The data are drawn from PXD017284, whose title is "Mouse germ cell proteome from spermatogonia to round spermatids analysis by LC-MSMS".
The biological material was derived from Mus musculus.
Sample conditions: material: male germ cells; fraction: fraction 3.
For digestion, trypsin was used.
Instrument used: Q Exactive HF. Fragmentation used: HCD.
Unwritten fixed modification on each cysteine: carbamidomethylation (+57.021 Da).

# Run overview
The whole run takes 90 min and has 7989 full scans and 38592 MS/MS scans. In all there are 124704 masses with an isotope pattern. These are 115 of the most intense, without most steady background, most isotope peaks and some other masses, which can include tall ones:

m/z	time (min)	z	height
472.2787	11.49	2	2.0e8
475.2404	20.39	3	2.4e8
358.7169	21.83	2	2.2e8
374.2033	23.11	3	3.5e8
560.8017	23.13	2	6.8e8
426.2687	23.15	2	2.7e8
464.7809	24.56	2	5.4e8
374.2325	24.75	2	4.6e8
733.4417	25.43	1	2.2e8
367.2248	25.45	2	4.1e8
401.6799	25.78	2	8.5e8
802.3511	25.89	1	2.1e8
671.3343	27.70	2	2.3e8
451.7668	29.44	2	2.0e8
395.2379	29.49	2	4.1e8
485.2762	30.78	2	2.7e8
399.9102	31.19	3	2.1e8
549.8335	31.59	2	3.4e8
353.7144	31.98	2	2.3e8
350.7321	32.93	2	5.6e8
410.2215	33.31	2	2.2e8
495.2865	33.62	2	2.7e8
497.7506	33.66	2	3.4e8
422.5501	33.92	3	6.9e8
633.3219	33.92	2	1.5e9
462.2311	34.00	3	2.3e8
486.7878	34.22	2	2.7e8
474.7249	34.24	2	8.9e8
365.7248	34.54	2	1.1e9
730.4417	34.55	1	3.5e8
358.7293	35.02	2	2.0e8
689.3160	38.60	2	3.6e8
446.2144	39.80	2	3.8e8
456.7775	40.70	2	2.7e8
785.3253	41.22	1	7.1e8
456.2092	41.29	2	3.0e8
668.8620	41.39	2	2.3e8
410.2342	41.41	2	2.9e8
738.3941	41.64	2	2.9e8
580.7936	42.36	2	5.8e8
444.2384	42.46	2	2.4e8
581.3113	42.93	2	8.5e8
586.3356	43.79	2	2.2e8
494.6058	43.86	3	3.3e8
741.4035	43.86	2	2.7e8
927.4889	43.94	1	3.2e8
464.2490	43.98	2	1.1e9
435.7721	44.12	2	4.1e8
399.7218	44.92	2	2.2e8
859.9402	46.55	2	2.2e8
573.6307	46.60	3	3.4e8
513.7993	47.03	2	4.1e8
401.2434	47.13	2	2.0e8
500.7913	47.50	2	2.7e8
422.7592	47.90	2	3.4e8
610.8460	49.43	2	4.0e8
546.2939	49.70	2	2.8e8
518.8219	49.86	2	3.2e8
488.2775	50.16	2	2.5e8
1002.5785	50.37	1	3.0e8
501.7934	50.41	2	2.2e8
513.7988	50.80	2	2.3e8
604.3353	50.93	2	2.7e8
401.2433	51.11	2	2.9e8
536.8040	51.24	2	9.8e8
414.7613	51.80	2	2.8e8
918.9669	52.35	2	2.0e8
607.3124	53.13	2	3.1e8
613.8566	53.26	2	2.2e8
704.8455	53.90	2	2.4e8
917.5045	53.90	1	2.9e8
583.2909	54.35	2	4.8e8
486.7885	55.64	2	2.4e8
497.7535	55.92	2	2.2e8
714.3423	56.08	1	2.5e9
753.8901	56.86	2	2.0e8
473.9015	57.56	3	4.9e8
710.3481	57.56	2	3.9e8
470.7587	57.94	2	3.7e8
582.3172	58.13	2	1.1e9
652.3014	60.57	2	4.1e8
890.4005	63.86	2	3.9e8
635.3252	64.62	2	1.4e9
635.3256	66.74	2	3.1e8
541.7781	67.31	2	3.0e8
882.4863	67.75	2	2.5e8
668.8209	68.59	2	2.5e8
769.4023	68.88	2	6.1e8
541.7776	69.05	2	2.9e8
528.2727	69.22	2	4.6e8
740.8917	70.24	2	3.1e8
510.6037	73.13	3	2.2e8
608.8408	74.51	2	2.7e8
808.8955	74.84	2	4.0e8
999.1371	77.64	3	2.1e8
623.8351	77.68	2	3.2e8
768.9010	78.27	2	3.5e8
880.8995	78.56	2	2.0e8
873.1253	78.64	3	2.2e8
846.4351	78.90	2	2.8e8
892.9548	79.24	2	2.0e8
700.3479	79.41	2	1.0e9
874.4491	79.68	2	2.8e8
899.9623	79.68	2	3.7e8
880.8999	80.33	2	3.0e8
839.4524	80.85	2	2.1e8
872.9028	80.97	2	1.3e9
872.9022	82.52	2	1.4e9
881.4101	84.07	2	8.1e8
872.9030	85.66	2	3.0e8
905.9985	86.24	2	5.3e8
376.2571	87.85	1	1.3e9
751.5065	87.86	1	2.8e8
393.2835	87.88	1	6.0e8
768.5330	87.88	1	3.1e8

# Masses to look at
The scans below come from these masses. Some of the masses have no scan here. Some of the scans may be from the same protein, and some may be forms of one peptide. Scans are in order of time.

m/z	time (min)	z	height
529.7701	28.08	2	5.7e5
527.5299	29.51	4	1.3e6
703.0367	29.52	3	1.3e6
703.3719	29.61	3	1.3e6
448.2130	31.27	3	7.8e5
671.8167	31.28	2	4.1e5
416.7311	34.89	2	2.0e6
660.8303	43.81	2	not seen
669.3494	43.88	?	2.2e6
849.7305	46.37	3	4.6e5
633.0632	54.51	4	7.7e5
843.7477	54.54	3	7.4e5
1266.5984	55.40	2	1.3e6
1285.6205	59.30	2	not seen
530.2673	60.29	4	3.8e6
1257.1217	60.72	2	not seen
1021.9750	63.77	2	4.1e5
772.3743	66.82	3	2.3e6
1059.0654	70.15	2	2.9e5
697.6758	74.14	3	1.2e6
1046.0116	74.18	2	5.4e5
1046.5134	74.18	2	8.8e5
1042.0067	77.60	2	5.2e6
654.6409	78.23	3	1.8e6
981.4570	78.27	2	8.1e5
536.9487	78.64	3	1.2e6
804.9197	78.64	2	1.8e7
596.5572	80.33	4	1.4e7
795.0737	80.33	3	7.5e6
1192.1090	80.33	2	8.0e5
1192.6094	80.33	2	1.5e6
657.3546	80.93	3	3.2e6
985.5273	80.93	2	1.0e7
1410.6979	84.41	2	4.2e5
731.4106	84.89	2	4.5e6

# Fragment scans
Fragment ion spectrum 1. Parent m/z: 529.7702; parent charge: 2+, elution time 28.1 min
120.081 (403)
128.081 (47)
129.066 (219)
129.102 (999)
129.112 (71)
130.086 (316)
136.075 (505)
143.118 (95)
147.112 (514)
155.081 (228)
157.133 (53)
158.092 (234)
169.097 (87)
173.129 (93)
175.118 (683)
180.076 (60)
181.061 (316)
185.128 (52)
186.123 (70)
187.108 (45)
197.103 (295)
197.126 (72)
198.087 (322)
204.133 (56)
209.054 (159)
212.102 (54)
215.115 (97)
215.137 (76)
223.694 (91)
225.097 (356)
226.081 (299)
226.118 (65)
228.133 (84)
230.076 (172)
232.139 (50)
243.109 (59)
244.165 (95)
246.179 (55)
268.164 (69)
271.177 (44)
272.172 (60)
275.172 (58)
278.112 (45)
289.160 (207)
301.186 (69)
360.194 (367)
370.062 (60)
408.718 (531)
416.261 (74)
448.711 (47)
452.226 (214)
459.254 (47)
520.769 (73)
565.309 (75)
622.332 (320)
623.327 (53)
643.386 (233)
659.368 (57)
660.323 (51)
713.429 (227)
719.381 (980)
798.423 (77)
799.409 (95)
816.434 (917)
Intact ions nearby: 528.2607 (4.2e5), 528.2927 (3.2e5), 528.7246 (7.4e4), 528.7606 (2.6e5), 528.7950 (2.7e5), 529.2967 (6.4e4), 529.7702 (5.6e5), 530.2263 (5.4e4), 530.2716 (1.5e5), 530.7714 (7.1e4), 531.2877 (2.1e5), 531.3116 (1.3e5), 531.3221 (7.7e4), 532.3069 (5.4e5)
Matched peaks:
y7 719.381
y8 816.434
y1 175.118
y8^2 408.718
imm Y 136.075
y7^2 360.194
b2-H2O 225.097
y6 622.332
b2-NH3 226.081
y1-NH3 158.092
PG internal 155.081
y4 452.226
y3 289.160
a2 215.115
y8-NH3 799.409
y5 565.309
prec-H2O^2 520.769
imm R 129.112
PGL internal 268.164
b2 243.109
NP internal 212.102
y2 232.139
YGG internal 278.112
Putative peptide: QNPPGLYGGR [confident]
Protein: Midasin (Mdn1, A2ANY6)

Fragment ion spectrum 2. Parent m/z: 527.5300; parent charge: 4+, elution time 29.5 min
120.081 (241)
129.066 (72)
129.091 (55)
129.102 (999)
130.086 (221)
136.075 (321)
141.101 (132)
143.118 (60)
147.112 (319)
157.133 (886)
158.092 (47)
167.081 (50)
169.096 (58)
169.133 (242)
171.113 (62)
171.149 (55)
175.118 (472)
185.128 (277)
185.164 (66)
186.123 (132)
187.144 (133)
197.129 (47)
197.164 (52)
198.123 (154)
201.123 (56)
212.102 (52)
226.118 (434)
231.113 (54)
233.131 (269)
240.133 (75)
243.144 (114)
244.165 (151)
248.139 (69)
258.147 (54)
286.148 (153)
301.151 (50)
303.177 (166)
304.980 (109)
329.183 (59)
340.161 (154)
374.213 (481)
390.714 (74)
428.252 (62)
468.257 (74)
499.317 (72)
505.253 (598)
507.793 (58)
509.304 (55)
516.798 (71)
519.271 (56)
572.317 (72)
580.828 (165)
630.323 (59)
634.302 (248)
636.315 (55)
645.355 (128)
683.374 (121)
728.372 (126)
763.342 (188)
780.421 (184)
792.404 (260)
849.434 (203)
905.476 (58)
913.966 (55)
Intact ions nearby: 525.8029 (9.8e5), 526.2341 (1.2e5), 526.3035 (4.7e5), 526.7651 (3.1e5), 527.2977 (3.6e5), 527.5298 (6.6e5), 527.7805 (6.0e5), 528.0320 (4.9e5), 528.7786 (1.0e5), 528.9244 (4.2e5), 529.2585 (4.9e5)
Matched peaks:
a2 157.133
y4 505.253
y3 374.213
y1 175.118
b2 185.128
y5 634.302
y14^2 849.434
y6 763.342
y2 303.177
PQN internal 340.161
y2-NH3 286.148
y12^2 728.372
PQNK internal 468.257
y1-NH3 158.092
Putative peptide: ALPQNKPRPLTQEEMAQR [confident]
Protein: Elongation factor-like GTPase 1 (Efl1, Q8C0D5)

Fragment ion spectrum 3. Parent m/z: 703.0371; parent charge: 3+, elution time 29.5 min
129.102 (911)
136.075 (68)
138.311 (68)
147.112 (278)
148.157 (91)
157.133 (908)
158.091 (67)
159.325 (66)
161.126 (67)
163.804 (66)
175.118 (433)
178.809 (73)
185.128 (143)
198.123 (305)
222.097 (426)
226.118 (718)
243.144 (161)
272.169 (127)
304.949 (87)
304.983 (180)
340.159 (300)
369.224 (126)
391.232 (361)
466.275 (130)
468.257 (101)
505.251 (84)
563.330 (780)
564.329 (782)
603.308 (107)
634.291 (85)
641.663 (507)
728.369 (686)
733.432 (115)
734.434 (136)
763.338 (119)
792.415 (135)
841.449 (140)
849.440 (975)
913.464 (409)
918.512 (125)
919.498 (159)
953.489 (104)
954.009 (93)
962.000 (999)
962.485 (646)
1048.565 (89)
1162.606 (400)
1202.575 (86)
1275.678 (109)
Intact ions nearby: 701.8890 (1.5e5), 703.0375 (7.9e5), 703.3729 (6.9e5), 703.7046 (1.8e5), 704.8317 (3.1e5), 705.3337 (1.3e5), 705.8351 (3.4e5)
The same neutral mass as scan 2, at another charge and at about the same time. The peaks in common include that scan's b2, y1, y4, y5, y6, y12^2 and y14^2.
Matched peaks:
y16^2 962.000
y14^2 849.440
a2 157.133
y12^2 728.369
y16^3 641.663
y1 175.118
y15^2 913.464
PQN internal 340.159
b2 185.128
y13^2 792.415
y6 763.338
y16-NH3^2 953.489
PQNK internal 468.257
y10 1202.575
y5 634.291
y4 505.251
y1-NH3 158.091
Putative peptide: ALPQNKPRPLTQEEMAQR [confident]
Protein: Elongation factor-like GTPase 1 (Efl1, Q8C0D5)
Probable co-eluting peptide: KLNEGQGLPPPPR (2+), giving y2 272.169, y3 369.224, y4 466.275, y5 563.330, y7 733.432, y9 918.512

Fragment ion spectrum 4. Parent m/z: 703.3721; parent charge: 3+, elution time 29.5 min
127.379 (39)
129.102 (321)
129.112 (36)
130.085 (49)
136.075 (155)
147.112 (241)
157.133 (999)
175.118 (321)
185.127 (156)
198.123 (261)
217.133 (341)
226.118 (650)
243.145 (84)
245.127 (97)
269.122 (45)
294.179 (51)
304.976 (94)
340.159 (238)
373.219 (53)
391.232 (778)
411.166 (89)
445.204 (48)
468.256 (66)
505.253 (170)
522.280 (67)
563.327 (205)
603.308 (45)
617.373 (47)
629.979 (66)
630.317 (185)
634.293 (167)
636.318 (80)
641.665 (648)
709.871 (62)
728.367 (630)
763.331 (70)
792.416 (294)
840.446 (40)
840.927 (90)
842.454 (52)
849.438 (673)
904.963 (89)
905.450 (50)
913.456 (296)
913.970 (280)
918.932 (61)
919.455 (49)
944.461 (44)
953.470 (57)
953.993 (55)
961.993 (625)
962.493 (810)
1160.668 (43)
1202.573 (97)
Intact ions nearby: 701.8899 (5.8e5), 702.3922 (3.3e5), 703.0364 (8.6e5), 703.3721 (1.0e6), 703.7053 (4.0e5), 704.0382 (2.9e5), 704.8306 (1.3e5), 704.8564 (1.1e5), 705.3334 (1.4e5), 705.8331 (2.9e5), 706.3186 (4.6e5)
Matched peaks:
a2 157.133
y16^2 M+1 962.493
y14^2 849.438
PQ internal 226.118
y16^3 641.665
y12^2 728.367
y16^2 961.993
y1 175.118
y15^2 913.456
y13^2 792.416
PQ-CO internal 198.123
PQN internal 340.159
y4 505.253
y5 634.293
b2 185.127
y10 1202.573
y14-NH3^2 840.927
y15-NH3^2 904.963
NK internal 243.145
y6 763.331
PQNK internal 468.256
y16-NH3^2 953.470
imm R 129.112
Putative peptide: ALPQNKPRPLTQEEMAQR with an M+1 precursor [confident]
Protein: Elongation factor-like GTPase 1 (Efl1, Q8C0D5)

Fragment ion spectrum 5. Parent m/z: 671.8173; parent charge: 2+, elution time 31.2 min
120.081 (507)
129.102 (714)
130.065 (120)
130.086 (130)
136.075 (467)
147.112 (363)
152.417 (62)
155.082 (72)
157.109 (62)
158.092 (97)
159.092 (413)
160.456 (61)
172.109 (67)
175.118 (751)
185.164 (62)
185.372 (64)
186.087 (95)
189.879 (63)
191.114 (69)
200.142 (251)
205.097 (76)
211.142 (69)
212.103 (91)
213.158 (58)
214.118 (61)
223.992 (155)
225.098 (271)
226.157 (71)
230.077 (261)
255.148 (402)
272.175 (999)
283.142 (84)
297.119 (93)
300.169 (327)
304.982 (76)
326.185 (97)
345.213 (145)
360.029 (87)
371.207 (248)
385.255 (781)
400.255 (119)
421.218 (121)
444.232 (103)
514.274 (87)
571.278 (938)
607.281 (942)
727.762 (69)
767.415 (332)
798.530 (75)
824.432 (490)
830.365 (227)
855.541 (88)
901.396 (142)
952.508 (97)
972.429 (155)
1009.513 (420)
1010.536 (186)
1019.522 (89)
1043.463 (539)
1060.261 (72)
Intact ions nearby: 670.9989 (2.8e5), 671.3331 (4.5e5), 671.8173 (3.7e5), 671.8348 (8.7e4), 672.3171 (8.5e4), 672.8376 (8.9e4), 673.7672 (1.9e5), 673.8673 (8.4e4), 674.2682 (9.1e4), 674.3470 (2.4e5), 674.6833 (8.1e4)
Matched peaks:
a2 272.175
y4 571.278
y1 175.118
y10 1043.463
imm W 159.092
b2 300.169
b3 371.207
y7 830.365
y9 972.429
y8 901.396
y1-NH3 158.092
y1-H2O 157.109
AAA internal 214.118
Putative peptide: WLAAASGN(deam)HCVR [confident]
Protein: Midasin (Mdn1, A2ANY6)

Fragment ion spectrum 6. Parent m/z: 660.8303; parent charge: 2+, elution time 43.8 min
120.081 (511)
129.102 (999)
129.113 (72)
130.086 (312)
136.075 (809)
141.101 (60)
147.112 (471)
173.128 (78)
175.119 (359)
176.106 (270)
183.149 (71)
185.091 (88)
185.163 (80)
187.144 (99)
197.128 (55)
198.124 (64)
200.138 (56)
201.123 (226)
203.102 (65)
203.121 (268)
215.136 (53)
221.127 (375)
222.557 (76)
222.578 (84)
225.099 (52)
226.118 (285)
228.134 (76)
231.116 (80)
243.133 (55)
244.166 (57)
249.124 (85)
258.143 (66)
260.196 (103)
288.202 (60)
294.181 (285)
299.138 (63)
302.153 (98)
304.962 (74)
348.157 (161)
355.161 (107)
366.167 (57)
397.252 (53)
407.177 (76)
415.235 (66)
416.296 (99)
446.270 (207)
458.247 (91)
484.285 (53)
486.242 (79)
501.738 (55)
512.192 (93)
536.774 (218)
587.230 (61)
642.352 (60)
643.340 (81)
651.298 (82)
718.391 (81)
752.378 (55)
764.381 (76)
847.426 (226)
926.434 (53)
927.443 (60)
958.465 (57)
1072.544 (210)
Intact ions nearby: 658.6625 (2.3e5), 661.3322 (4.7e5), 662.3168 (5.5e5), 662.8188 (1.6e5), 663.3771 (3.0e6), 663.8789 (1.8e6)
Matched peaks:
y1-H2O 129.102
imm Y 136.075
imm F 120.081
y1 147.112
a2 221.127
y1-NH3 130.086
y7 847.426
y9^2 536.774
y9 1072.544
PQE internal 355.161
y2 260.196
b2 249.124
y6 718.391
b2-H2O 231.116
y8-NH3 958.465
y3 397.252
y4 484.285
Putative peptide: FTPQEAYSHLK [confident]
Protein: Elongation factor-like GTPase 1 (Efl1, Q8C0D5)

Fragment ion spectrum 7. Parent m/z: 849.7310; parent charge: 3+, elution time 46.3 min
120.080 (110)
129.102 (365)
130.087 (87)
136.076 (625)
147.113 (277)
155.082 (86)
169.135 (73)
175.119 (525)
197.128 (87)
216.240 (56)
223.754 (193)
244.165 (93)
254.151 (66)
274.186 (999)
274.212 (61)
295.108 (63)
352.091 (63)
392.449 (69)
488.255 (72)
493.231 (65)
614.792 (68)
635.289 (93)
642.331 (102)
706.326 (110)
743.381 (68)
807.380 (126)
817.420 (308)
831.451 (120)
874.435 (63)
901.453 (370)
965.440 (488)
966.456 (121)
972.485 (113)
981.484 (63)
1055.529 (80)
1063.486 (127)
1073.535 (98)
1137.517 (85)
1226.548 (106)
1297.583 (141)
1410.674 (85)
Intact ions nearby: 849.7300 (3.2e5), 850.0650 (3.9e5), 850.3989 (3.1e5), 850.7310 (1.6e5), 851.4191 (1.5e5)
Matched peaks:
imm Y 136.076
y1 175.119
y9 965.440
y9-CH4SO 901.453
b13 1297.583
b11 1063.486
y7 807.380
y10-CH4SO 972.485
y6 706.326
b12 1226.548
y6-CH4SO 642.331
y11-CH4SO 1073.535
y5 635.289
b2 155.082
y11 1137.517
b14 1410.674
y4 488.255
y7-CH4SO 743.381
b3 254.151
Putative peptide: GPVLDGHNTGDYALTAGTTAM(ox)NAQR [confident]
Protein: Midasin (Mdn1, A2ANY6)

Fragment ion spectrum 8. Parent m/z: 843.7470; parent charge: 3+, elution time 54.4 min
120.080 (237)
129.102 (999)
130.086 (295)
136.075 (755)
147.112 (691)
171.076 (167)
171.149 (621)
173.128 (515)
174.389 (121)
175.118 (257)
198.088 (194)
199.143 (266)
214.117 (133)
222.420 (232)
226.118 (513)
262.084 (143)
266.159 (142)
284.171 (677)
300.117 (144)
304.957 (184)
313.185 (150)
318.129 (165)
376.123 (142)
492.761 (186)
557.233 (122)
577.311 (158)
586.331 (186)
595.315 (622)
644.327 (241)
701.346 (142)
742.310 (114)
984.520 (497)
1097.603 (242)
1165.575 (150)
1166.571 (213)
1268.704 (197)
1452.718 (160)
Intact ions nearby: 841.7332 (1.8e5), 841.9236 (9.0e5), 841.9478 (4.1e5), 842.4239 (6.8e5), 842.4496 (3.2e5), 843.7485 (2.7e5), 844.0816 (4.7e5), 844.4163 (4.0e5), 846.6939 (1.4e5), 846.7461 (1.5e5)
Matched peaks:
y1-H2O 129.102
y1 147.112
y2 284.171
y5 595.315
a2 171.149
y9 984.520
y1-NH3 130.086
b2 199.143
y10 1097.603
imm F 120.080
y9^2 492.761
y5-H2O 577.311
b3 313.185
NM(ox) internal 262.084
y2-H2O 266.159
VN internal 214.117
b5-NH3 557.233
Putative peptide: VVNM(ox)NQQSDTADLLGGFKPVDHK [probable]
Protein: Midasin (Mdn1, A2ANY6)

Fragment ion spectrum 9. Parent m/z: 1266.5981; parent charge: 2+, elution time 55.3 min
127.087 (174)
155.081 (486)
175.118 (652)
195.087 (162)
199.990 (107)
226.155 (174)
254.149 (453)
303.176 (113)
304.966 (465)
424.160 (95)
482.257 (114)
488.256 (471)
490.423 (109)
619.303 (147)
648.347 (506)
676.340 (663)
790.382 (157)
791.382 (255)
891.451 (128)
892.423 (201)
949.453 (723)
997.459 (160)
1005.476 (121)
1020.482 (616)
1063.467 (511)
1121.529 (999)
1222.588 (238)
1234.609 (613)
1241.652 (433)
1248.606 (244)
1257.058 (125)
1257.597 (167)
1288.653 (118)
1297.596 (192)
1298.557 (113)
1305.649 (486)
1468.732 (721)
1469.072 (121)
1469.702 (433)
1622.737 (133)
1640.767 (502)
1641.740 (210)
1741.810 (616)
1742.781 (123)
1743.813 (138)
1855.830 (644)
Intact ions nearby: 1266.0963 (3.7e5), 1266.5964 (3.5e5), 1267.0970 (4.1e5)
Matched peaks:
y11 1121.529
y9 949.453
y14 1468.732
b7 676.340
y1 175.118
y18 1855.830
y10 1020.482
y17 1741.810
y12 1234.609
b11 1063.467
a7 648.347
y16 1640.767
y13 1305.649
b2 155.081
y4 488.256
b3 254.149
y7 791.382
y8 892.423
b13 1297.596
a3 226.155
a2 127.087
prec-NH3^2 1257.597
GH internal 195.087
b8 790.382
y5 619.303
b17-NH3 1622.737
y13-NH3 1288.653
b5 482.257
y2 303.176
DGHN internal 424.160
Putative peptide: GPVLDGHNTGDYALTAGTTAMNAQR with an M+1 precursor [confident]
Protein: Midasin (Mdn1, A2ANY6)

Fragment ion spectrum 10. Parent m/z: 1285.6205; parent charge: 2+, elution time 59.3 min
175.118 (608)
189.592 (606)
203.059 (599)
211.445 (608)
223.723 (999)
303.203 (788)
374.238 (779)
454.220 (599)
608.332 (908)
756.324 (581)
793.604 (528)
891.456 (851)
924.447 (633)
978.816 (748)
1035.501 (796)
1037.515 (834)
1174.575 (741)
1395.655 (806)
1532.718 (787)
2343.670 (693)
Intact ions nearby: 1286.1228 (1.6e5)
Matched peaks:
y6 608.332
y9 891.456
b9 1037.515
y14 1395.655
y11 1035.501
y3 303.203
y15 1532.718
y4 374.238
b10 1174.575
b8 924.447
Putative peptide: ELQTVSEHIHSCLGSPADSFAGVK with an M+1 precursor [probable]
Protein: Midasin (Mdn1, A2ANY6)

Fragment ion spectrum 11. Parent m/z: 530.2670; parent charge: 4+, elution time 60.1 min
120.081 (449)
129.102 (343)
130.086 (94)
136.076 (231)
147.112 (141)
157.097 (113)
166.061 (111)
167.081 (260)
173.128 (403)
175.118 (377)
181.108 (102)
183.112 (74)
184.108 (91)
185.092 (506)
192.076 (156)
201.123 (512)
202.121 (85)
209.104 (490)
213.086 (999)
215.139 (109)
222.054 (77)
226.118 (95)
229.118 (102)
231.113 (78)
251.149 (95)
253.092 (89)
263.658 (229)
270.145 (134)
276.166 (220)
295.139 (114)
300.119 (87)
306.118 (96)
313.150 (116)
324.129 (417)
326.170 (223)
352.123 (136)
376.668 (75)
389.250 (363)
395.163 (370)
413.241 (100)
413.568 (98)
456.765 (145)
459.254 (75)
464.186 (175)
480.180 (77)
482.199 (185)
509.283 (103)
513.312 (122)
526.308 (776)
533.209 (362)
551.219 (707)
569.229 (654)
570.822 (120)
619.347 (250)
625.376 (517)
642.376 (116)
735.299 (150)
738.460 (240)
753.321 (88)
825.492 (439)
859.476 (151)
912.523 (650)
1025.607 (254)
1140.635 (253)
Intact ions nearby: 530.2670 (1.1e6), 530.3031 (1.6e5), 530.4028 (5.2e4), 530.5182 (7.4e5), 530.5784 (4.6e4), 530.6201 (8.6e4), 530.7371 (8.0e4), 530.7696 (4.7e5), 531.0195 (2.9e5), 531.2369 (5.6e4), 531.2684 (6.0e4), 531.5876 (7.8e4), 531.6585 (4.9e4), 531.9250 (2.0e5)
Matched peaks:
PD internal 213.086
y4 526.308
b6-H2O 551.219
b6 569.229
y8 912.523
y5 625.376
LS internal 201.123
SP internal 185.092
b2 209.104
y7 825.492
b3 324.129
LS-CO internal 173.128
y1 175.118
b4 395.163
y3 389.250
SP-H2O internal 167.081
y9 1025.607
y10 1140.635
y11^2 619.347
y6 738.460
y4^2 263.658
PDL internal 326.170
y2 276.166
b5 482.199
b5-H2O 464.186
b8-H2O 735.299
y8^2 456.765
y9^2 513.312
y10^2 570.822
PSQ internal 313.150
PSQ-H2O internal 295.139
SP-CO internal 157.097
LT internal 215.139
y4-NH3 509.283
DL internal 229.118
a2 181.108
b3-H2O 306.118
HL internal 251.149
QP internal 226.118
HD internal 253.092
b8 753.321
LS-H2O internal 183.112
Putative peptide: AHDASSPSQPDLSSLVHLTR [confident]
Protein: Midasin (Mdn1, A2ANY6)

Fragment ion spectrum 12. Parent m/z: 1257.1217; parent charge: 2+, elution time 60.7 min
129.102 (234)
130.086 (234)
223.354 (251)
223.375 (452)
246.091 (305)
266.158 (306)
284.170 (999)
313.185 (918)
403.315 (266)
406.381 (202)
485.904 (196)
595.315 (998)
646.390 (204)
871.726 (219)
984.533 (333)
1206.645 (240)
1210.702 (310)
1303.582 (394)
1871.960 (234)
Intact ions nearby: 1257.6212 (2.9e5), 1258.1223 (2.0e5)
Compared with scan 8, this peptide measures about 15.99 Da lighter. The peaks in common include scan 8's b3, y2, y5 and y9.
Matched peaks:
y2 284.170
y5 595.315
b3 313.185
b12 1303.582
y9 984.533
y11 1210.702
NM internal 246.091
y1-H2O 129.102
y1-NH3 130.086
Putative peptide: VVNMNQQSDTADLLGGFKPVDHK [possible]
Protein: Midasin (Mdn1, A2ANY6), if the peptide is right

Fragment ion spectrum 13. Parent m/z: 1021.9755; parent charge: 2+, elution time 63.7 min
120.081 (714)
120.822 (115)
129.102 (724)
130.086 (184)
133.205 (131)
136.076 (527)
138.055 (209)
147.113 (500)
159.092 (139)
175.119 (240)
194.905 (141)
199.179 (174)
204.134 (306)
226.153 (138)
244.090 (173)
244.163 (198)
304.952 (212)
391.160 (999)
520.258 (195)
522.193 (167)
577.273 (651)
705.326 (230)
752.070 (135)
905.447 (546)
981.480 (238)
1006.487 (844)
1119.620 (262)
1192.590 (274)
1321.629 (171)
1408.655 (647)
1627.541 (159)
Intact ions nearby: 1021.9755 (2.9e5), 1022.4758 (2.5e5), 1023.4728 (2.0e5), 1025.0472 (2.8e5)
Matched peaks:
b3 391.160
y10 1006.487
y1-H2O 129.102
imm F 120.081
y6 577.273
y14 1408.655
y9 905.447
y1 147.113
y2 204.134
y12 1192.590
y7 705.326
y5 520.258
y1-NH3 130.086
DQ internal 244.090
y13 1321.629
b4 522.193
Putative peptide: FDQMLSESVTSIQGGCVGK [confident]
Protein: BBSome complex member BBS7 (Bbs7, Q8K2G4)

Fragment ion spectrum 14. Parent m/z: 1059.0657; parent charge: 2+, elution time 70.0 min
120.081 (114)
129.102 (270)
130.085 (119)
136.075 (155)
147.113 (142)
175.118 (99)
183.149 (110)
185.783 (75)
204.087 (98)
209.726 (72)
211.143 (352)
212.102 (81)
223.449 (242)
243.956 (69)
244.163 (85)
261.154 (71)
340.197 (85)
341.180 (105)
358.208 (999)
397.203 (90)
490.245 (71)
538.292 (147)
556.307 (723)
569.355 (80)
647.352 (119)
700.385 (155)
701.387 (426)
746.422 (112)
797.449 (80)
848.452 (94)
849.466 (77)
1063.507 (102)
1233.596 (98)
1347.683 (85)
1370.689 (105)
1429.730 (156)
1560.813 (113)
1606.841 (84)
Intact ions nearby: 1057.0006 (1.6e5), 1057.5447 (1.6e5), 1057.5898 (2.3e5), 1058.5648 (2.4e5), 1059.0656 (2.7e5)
Matched peaks:
y3 358.208
y5 556.307
b2 211.143
y1-H2O 129.102
b14-H2O 1429.730
y5-H2O 538.292
y1 147.113
b6 647.352
y1-NH3 130.085
b15 1560.813
b7 746.422
a2 183.149
y3-NH3 341.180
y13 1370.689
b10 1063.507
b12 1233.596
b4 397.203
y3-H2O 340.197
y15 1606.841
PN internal 212.102
y2 261.154
Putative peptide: IPEGIHVDSDGLITIPTPNK with an M+1 precursor [confident]
Protein: Elongation factor-like GTPase 1 (Efl1, Q8C0D5)

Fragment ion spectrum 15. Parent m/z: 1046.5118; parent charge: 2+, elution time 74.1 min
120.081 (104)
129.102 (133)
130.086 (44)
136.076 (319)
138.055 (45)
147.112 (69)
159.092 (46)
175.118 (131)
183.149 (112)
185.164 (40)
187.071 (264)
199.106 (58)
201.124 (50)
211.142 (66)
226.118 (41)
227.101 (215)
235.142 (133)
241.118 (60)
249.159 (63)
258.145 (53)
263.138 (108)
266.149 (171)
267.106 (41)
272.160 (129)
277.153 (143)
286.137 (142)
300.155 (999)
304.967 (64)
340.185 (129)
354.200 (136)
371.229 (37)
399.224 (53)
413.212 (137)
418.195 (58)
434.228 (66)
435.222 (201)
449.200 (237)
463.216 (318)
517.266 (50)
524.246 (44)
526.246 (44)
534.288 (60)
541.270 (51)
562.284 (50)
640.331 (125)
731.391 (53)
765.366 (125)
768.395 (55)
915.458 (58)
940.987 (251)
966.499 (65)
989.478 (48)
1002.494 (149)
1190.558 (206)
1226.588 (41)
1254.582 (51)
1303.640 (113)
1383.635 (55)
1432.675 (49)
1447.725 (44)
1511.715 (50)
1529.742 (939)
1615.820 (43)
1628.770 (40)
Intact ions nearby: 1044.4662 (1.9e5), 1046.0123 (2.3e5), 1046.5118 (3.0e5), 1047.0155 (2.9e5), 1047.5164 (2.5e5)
Matched peaks:
b3 300.155
y13 1529.742
imm Y 136.076
b4 463.216
b2 187.071
PE internal 227.101
y10 1190.558
a4 435.222
y8 1002.494
IY internal 277.153
y3 413.212
YV-CO internal 235.142
y1-H2O 129.102
PEL internal 340.185
a3 272.160
y13^2 765.366
y5 640.331
y11 1303.640
YV internal 263.138
imm F 120.081
y1 147.112
IY-CO internal 249.159
a5 534.288
y7 915.458
PE-CO internal 199.106
y6 768.395
y2-H2O 258.145
y4 541.270
b5 562.284
y13-H2O 1511.715
y12 1432.675
y1-NH3 130.086
y4-NH3 524.246
HE internal 267.106
Putative peptide: GEIYVPELGMSFQVQHEK with an M+1 precursor [confident]
Protein: Midasin (Mdn1, A2ANY6)

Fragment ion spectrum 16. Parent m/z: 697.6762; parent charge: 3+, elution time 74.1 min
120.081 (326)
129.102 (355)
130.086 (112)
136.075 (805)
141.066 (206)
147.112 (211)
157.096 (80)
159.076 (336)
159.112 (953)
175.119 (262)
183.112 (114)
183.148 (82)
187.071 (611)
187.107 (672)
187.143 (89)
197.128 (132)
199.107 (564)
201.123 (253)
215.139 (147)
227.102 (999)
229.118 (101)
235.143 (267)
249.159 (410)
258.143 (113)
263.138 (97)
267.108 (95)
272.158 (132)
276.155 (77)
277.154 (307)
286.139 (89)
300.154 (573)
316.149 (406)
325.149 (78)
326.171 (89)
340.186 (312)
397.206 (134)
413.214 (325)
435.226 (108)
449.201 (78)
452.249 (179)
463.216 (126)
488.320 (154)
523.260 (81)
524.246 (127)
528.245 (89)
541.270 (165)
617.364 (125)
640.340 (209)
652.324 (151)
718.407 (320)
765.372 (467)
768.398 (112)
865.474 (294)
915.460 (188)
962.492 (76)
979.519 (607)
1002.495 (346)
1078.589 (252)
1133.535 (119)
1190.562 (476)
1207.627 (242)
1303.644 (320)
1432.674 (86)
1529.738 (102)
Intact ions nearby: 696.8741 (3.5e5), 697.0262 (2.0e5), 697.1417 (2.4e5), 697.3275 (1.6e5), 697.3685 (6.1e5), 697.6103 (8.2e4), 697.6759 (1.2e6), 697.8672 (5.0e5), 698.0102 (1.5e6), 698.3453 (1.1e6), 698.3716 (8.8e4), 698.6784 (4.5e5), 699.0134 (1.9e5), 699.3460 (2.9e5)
Matched peaks:
PE internal 227.102
imm Y 136.075
b2 187.071
b3 300.154
PE-CO internal 199.107
y10 1190.562
y13^2 765.372
IY-CO internal 249.159
y1-H2O 129.102
y8 1002.495
a2 159.076
imm F 120.081
y3 413.214
y11 1303.644
PEL internal 340.186
IY internal 277.154
YV-CO internal 235.143
y1 147.112
y5 640.340
y7 915.460
y4 541.270
y11^2 652.324
PELG internal 397.206
VP internal 197.128
a3 272.158
y4-NH3 524.246
b4 463.216
y9 1133.535
y2-H2O 258.143
y6 768.398
y1-NH3 130.086
y13 1529.738
YV internal 263.138
HE internal 267.108
VPE internal 326.171
PELGM internal 528.245
y12 1432.674
y4-H2O 523.260
y2 276.155
Putative peptide: GEIYVPELGMSFQVQHEK [confident]
Protein: Midasin (Mdn1, A2ANY6)

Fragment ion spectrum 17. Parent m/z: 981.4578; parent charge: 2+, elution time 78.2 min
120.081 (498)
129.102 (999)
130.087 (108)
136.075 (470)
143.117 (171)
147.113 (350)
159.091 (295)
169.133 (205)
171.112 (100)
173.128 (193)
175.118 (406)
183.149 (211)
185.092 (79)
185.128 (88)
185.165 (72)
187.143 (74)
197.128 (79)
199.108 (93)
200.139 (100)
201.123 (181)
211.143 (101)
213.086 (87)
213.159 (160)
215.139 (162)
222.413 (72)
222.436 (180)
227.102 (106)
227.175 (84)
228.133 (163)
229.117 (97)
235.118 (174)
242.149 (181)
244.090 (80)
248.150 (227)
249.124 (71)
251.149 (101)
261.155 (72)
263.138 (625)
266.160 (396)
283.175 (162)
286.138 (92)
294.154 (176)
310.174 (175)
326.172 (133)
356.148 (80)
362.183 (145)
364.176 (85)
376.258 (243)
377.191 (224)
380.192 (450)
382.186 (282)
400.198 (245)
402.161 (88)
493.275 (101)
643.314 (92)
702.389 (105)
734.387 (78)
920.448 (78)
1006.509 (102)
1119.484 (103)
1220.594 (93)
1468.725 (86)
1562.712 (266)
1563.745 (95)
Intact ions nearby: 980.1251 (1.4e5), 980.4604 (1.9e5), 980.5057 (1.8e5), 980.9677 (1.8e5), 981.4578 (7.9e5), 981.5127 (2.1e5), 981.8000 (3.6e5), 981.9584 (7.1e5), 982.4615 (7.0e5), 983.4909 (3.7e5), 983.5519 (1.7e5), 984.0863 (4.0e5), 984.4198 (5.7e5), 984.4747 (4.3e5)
Matched peaks:
y2 263.138
imm F 120.081
b2 266.160
imm W 159.091
y3-H2O 382.186
b13 1562.712
y3 400.198
b2-H2O 248.150
b3-H2O 377.191
GVH internal 294.154
y9 1119.484
b5 643.314
Putative peptide: HKEFTSIDDFWGVHPF [probable]
Protein: Midasin (Mdn1, A2ANY6)

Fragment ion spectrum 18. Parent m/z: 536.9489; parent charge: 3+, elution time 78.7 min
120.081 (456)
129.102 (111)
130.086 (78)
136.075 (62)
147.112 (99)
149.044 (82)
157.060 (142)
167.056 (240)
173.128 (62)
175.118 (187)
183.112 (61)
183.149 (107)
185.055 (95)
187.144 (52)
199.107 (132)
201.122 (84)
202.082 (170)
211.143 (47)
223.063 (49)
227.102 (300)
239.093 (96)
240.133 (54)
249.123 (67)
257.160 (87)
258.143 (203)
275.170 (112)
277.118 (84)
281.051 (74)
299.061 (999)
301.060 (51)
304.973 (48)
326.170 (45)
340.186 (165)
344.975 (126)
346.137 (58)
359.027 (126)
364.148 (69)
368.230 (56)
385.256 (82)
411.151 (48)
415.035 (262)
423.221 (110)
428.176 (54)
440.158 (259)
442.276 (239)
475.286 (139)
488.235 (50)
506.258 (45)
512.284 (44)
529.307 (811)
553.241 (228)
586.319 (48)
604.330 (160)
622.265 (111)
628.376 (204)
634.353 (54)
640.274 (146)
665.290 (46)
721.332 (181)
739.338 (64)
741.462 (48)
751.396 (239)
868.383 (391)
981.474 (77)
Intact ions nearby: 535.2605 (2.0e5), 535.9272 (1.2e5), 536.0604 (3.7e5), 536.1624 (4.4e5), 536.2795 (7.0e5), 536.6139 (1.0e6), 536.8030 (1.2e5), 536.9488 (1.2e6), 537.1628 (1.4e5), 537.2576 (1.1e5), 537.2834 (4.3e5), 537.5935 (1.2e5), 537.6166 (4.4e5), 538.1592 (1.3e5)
Matched peaks:
y5 529.307
b7 868.383
b3 440.158
y4 442.276
b4 553.241
y6 628.376
y1 175.118
b6-H2O 721.332
b5 640.274
b5-H2O 622.265
y3 385.256
b8 981.474
b6 739.338
y3-NH3 368.230
y7 741.462
y5-NH3 512.284
Putative peptide: (ac)-MEHLSVELVSGPLR [confident]
Protein: Midasin (Mdn1, A2ANY6)

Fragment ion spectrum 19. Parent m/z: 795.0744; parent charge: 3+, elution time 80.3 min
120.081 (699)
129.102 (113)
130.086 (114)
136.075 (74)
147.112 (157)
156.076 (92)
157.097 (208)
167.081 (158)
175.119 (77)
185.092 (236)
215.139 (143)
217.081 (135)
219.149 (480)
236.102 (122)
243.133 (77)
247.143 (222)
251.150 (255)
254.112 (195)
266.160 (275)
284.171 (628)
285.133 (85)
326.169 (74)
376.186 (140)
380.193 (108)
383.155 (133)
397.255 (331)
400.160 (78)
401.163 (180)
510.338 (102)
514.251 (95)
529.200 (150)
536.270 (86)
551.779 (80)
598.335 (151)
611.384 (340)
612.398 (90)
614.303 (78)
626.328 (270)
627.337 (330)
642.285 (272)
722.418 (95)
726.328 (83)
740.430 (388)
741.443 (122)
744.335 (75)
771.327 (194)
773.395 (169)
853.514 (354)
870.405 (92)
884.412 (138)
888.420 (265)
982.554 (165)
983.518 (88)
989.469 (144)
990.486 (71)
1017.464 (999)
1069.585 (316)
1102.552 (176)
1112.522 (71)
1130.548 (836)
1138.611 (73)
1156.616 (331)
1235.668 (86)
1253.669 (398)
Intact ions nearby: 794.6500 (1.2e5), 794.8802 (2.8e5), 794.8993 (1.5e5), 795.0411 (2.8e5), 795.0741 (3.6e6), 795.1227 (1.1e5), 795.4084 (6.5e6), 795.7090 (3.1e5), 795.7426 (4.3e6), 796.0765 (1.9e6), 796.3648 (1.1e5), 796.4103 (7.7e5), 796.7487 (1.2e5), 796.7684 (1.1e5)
Matched peaks:
b8 1017.464
b9 1130.548
imm F 120.081
y2 284.171
a2 219.149
y11 1253.669
y6 740.430
y7 853.514
y5 611.384
y10 1156.616
y3 397.255
y11^2 627.337
y9 1069.585
y2-H2O 266.160
b5 626.328
b7 888.420
LH internal 251.150
PS internal 185.092
b2 247.143
PS-CO internal 157.097
PSSE internal 401.163
a9 1102.552
b6 773.395
y8 982.554
PS-H2O internal 167.081
y1 147.112
a5 598.335
HFDE internal 529.200
a8 989.469
TI internal 215.139
b3 376.186
SE internal 217.081
y1-NH3 130.086
y1-H2O 129.102
ELH internal 380.193
y4 510.338
PSSEL internal 514.251
y6-H2O 722.418
b7-H2O 870.405
y11-H2O 1235.668
HF internal 285.133
b10^2 614.303
HFD internal 400.160
EL internal 243.133
y10-H2O 1138.611
Putative peptide: FVELHFDELPSSELETILHK [confident]
Protein: Midasin (Mdn1, A2ANY6)

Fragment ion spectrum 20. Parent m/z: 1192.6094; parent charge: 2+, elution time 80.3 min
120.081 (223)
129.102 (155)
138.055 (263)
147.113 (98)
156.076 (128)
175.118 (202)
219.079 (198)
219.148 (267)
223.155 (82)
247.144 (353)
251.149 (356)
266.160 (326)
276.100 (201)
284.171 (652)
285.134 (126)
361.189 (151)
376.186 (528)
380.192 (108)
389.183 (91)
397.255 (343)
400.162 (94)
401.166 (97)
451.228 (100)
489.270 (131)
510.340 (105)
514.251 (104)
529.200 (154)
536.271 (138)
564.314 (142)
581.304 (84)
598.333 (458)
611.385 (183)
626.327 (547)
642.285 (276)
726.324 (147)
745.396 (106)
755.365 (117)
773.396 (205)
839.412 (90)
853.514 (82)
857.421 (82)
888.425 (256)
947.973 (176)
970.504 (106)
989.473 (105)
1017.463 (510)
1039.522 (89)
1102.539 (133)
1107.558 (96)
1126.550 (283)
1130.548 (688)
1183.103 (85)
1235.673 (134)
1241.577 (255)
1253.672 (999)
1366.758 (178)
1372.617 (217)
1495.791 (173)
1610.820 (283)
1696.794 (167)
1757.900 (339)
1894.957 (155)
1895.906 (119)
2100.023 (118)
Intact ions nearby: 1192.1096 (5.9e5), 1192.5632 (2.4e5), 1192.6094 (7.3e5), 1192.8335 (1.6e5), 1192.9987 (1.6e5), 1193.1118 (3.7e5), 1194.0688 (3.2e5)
Matched peaks:
y11 1253.672
b9 1130.548
y2 284.171
b5 626.327
b3 376.186
b8 1017.463
a5 598.333
LH internal 251.149
b2 247.144
y3 397.255
y15 1757.900
y2-H2O 266.160
y14 1610.820
a2 219.148
b7 888.425
imm F 120.081
b6 773.396
y5 611.385
y12 1366.758
y16^2 947.973
y13 1495.791
y1-H2O 129.102
y16 1894.957
HFDE internal 529.200
y11-H2O 1235.673
b4 489.270
HF internal 285.134
b18 2100.023
ELH internal 380.192
a6 745.396
a8 989.473
y4 510.340
PSSEL internal 514.251
y1 147.113
PSSE internal 401.166
HFD internal 400.162
prec-H2O^2 1183.103
LH-CO internal 223.155
y7 853.514
Putative peptide: FVELHFDELPSSELETILHK with an M+1 precursor [confident]
Protein: Midasin (Mdn1, A2ANY6)

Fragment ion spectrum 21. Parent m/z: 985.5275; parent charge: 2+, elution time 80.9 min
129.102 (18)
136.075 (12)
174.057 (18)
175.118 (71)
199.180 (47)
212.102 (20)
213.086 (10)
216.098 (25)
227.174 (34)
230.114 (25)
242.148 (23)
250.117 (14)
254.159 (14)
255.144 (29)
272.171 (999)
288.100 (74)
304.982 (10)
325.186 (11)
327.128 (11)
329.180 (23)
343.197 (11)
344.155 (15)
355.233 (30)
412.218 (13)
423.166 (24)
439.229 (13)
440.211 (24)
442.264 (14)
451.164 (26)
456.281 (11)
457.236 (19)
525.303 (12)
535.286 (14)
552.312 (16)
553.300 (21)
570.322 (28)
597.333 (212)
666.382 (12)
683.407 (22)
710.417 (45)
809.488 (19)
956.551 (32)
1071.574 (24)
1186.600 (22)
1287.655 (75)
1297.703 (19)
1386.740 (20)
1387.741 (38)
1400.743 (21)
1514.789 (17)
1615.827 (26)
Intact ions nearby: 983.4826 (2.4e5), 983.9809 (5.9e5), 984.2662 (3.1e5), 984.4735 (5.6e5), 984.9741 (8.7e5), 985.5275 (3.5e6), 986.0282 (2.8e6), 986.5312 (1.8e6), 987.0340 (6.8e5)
Matched peaks:
y2 272.171
y5 597.333
y11 1287.655
y1 175.118
a2 199.180
y6 710.417
b2 227.174
y8 956.551
b3 355.233
y2-NH3 255.144
b5 570.322
y14 1615.827
TN internal 216.098
QT internal 230.114
y9 1071.574
LQ internal 242.148
TNI internal 329.180
b6 683.407
y10 1186.600
y12 1400.743
b5-NH3 553.300
QT-H2O internal 212.102
LQTN internal 457.236
y7 809.488
y13 1514.789
b5-H2O 552.312
QTN internal 344.155
y2-H2O 254.159
b6-NH3 666.382
LQT internal 343.197
LQT-H2O internal 325.186
b4 456.281
DP internal 213.086
Putative peptide: ILQTNITDDFVIPLDPR [confident]
Protein: Midasin (Mdn1, A2ANY6)

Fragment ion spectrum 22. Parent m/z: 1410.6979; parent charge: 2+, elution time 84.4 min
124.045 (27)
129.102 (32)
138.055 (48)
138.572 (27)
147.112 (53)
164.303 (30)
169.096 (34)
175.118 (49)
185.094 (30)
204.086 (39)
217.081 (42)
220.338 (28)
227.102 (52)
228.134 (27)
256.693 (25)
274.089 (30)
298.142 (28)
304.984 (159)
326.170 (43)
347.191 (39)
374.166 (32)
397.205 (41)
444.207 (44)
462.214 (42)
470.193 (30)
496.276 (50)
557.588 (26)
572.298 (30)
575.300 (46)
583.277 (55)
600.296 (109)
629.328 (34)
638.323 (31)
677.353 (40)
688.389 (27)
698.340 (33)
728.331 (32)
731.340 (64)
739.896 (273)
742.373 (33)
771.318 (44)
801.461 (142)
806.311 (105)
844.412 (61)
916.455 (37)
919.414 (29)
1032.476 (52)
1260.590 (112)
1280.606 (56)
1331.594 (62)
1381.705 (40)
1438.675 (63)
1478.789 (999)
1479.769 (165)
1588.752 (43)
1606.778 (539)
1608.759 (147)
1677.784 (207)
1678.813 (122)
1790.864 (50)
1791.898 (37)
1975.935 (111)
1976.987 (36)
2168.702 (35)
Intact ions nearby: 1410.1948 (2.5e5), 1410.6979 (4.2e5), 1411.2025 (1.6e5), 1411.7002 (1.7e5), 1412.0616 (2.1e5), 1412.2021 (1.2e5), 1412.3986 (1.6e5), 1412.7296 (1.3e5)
Matched peaks:
y15 1606.778
y16 1677.784
y7 801.461
y19 1975.935
b6 600.296
b7 731.340
y13 1438.675
b8 844.412
y11 1280.606
b6-NH3 583.277
y1 147.112
y17 1790.864
y5 575.300
y4-H2O 444.207
y15-H2O 1588.752
y4 462.214
b14 1381.705
y3 347.191
a2 129.102
b5-NH3 470.193
a6 572.298
y6 688.389
Putative peptide: GVSENIMLGQLAPAGTGCFDLLLDAEK with an M+1 precursor [confident]
Protein: DNA-directed RNA polymerase II subunit RPB1 (Polr2a, P08775)

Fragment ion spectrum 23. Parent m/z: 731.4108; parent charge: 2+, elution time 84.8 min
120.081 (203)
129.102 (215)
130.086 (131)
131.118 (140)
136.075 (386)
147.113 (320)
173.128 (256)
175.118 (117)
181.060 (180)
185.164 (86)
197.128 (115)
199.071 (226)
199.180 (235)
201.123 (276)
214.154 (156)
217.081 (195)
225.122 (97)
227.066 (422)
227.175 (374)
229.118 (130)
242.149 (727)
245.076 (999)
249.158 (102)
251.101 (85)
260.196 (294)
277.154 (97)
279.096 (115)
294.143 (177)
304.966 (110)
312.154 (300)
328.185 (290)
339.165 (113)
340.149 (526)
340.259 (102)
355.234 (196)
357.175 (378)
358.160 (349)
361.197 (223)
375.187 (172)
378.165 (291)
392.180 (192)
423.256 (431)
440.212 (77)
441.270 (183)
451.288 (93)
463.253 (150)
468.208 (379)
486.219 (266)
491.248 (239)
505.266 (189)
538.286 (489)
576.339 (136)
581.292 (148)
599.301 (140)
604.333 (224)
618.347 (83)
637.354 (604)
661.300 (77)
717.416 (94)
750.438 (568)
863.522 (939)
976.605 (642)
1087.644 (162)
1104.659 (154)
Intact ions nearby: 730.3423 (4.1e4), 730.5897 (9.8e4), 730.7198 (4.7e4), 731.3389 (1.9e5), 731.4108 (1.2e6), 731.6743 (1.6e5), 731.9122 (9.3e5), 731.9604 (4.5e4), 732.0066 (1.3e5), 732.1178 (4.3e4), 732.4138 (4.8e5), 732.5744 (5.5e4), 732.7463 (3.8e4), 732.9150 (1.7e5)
Matched peaks:
b2 245.076
y7 863.522
LQ internal 242.149
y8 976.605
y5 637.354
y6 750.438
b3-H2O 340.149
y4 538.286
y3 423.256
b2-H2O 227.066
imm Y 136.075
b4-H2O 468.208
DLQ internal 357.175
IL internal 227.175
b3 358.160
y1 147.113
y2 260.196
VDY internal 378.165
IVD internal 328.185
DL-CO internal 201.123
b4 486.219
IVDY internal 491.248
IL-CO internal 199.180
y1-H2O 129.102
LQI internal 355.234
a2 217.081
DYL internal 392.180
LIVD internal 441.270
y9-NH3 1087.644
LQ-CO internal 214.154
y9 1104.659
b5-H2O 581.292
b5 599.301
y1-NH3 130.086
DL internal 229.118
DY internal 279.096
YL-CO internal 249.158
ILI internal 340.259
YL internal 277.154
DY-CO internal 251.101
Putative peptide: EDLQILIVDYLK [confident]
Protein: Midasin (Mdn1, A2ANY6)

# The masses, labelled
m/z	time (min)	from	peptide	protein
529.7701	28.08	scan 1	QNPPGLYGGR	Mdn1
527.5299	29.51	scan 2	ALPQNKPRPLTQEEMAQR	Efl1
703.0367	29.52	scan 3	ALPQNKPRPLTQEEMAQR	Efl1
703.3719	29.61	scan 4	ALPQNKPRPLTQEEMAQR with an M+1 precursor	Efl1
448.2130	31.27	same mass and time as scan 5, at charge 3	WLAAASGN(deam)HCVR	Mdn1
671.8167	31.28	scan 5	WLAAASGN(deam)HCVR	Mdn1
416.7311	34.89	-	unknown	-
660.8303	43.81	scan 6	FTPQEAYSHLK	Efl1
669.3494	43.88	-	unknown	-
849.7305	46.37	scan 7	GPVLDGHNTGDYALTAGTTAM(ox)NAQR	Mdn1
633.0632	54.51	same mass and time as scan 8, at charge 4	VVNM(ox)NQQSDTADLLGGFKPVDHK	Mdn1
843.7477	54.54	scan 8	VVNM(ox)NQQSDTADLLGGFKPVDHK	Mdn1
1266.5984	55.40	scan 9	GPVLDGHNTGDYALTAGTTAMNAQR with an M+1 precursor	Mdn1
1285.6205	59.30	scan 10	ELQTVSEHIHSCLGSPADSFAGVK with an M+1 precursor	Mdn1
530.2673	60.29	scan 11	AHDASSPSQPDLSSLVHLTR	Mdn1
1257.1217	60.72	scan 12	VVNMNQQSDTADLLGGFKPVDHK (uncertain)	Mdn1, if the peptide is right
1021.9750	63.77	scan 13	FDQMLSESVTSIQGGCVGK	Bbs7
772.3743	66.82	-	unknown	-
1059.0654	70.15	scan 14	IPEGIHVDSDGLITIPTPNK with an M+1 precursor	Efl1
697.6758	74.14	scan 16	GEIYVPELGMSFQVQHEK	Mdn1
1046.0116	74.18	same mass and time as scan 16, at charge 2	GEIYVPELGMSFQVQHEK	Mdn1
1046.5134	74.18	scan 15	GEIYVPELGMSFQVQHEK with an M+1 precursor	Mdn1
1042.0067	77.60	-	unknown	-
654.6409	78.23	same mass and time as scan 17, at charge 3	HKEFTSIDDFWGVHPF	Mdn1
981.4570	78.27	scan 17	HKEFTSIDDFWGVHPF	Mdn1
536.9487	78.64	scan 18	(ac)-MEHLSVELVSGPLR	Mdn1
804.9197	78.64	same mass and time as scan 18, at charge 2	(ac)-MEHLSVELVSGPLR	Mdn1
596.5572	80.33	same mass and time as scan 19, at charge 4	FVELHFDELPSSELETILHK	Mdn1
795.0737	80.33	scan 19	FVELHFDELPSSELETILHK	Mdn1
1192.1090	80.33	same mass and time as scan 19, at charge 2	FVELHFDELPSSELETILHK	Mdn1
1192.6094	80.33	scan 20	FVELHFDELPSSELETILHK with an M+1 precursor	Mdn1
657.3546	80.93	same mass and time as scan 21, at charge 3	ILQTNITDDFVIPLDPR	Mdn1
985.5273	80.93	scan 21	ILQTNITDDFVIPLDPR	Mdn1
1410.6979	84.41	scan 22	GVSENIMLGQLAPAGTGCFDLLLDAEK with an M+1 precursor	Polr2a
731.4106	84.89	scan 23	EDLQILIVDYLK	Mdn1

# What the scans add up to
- Scans 1, 5, 7, 8, 9, 10, 11, 15, 16, 17, 18, 19, 20, 21 and 23: 12 peptides of Midasin (Mdn1, A2ANY6). These scans cover residues 1-14, 697-719, 910-921, 1092-1103, 1191-1200, 1211-1230, 1689-1704, 1709-1733, 1839-1856, 2577-2593, 2768-2791 and 2901-2920 of its 5589 residues. Scan 12 may belong here too.
- Scans 2, 3, 4, 6 and 14: 3 peptides of Elongation factor-like GTPase 1 (Efl1, Q8C0D5). These scans cover residues 157-167, 424-441 and 728-747 of its 1127 residues.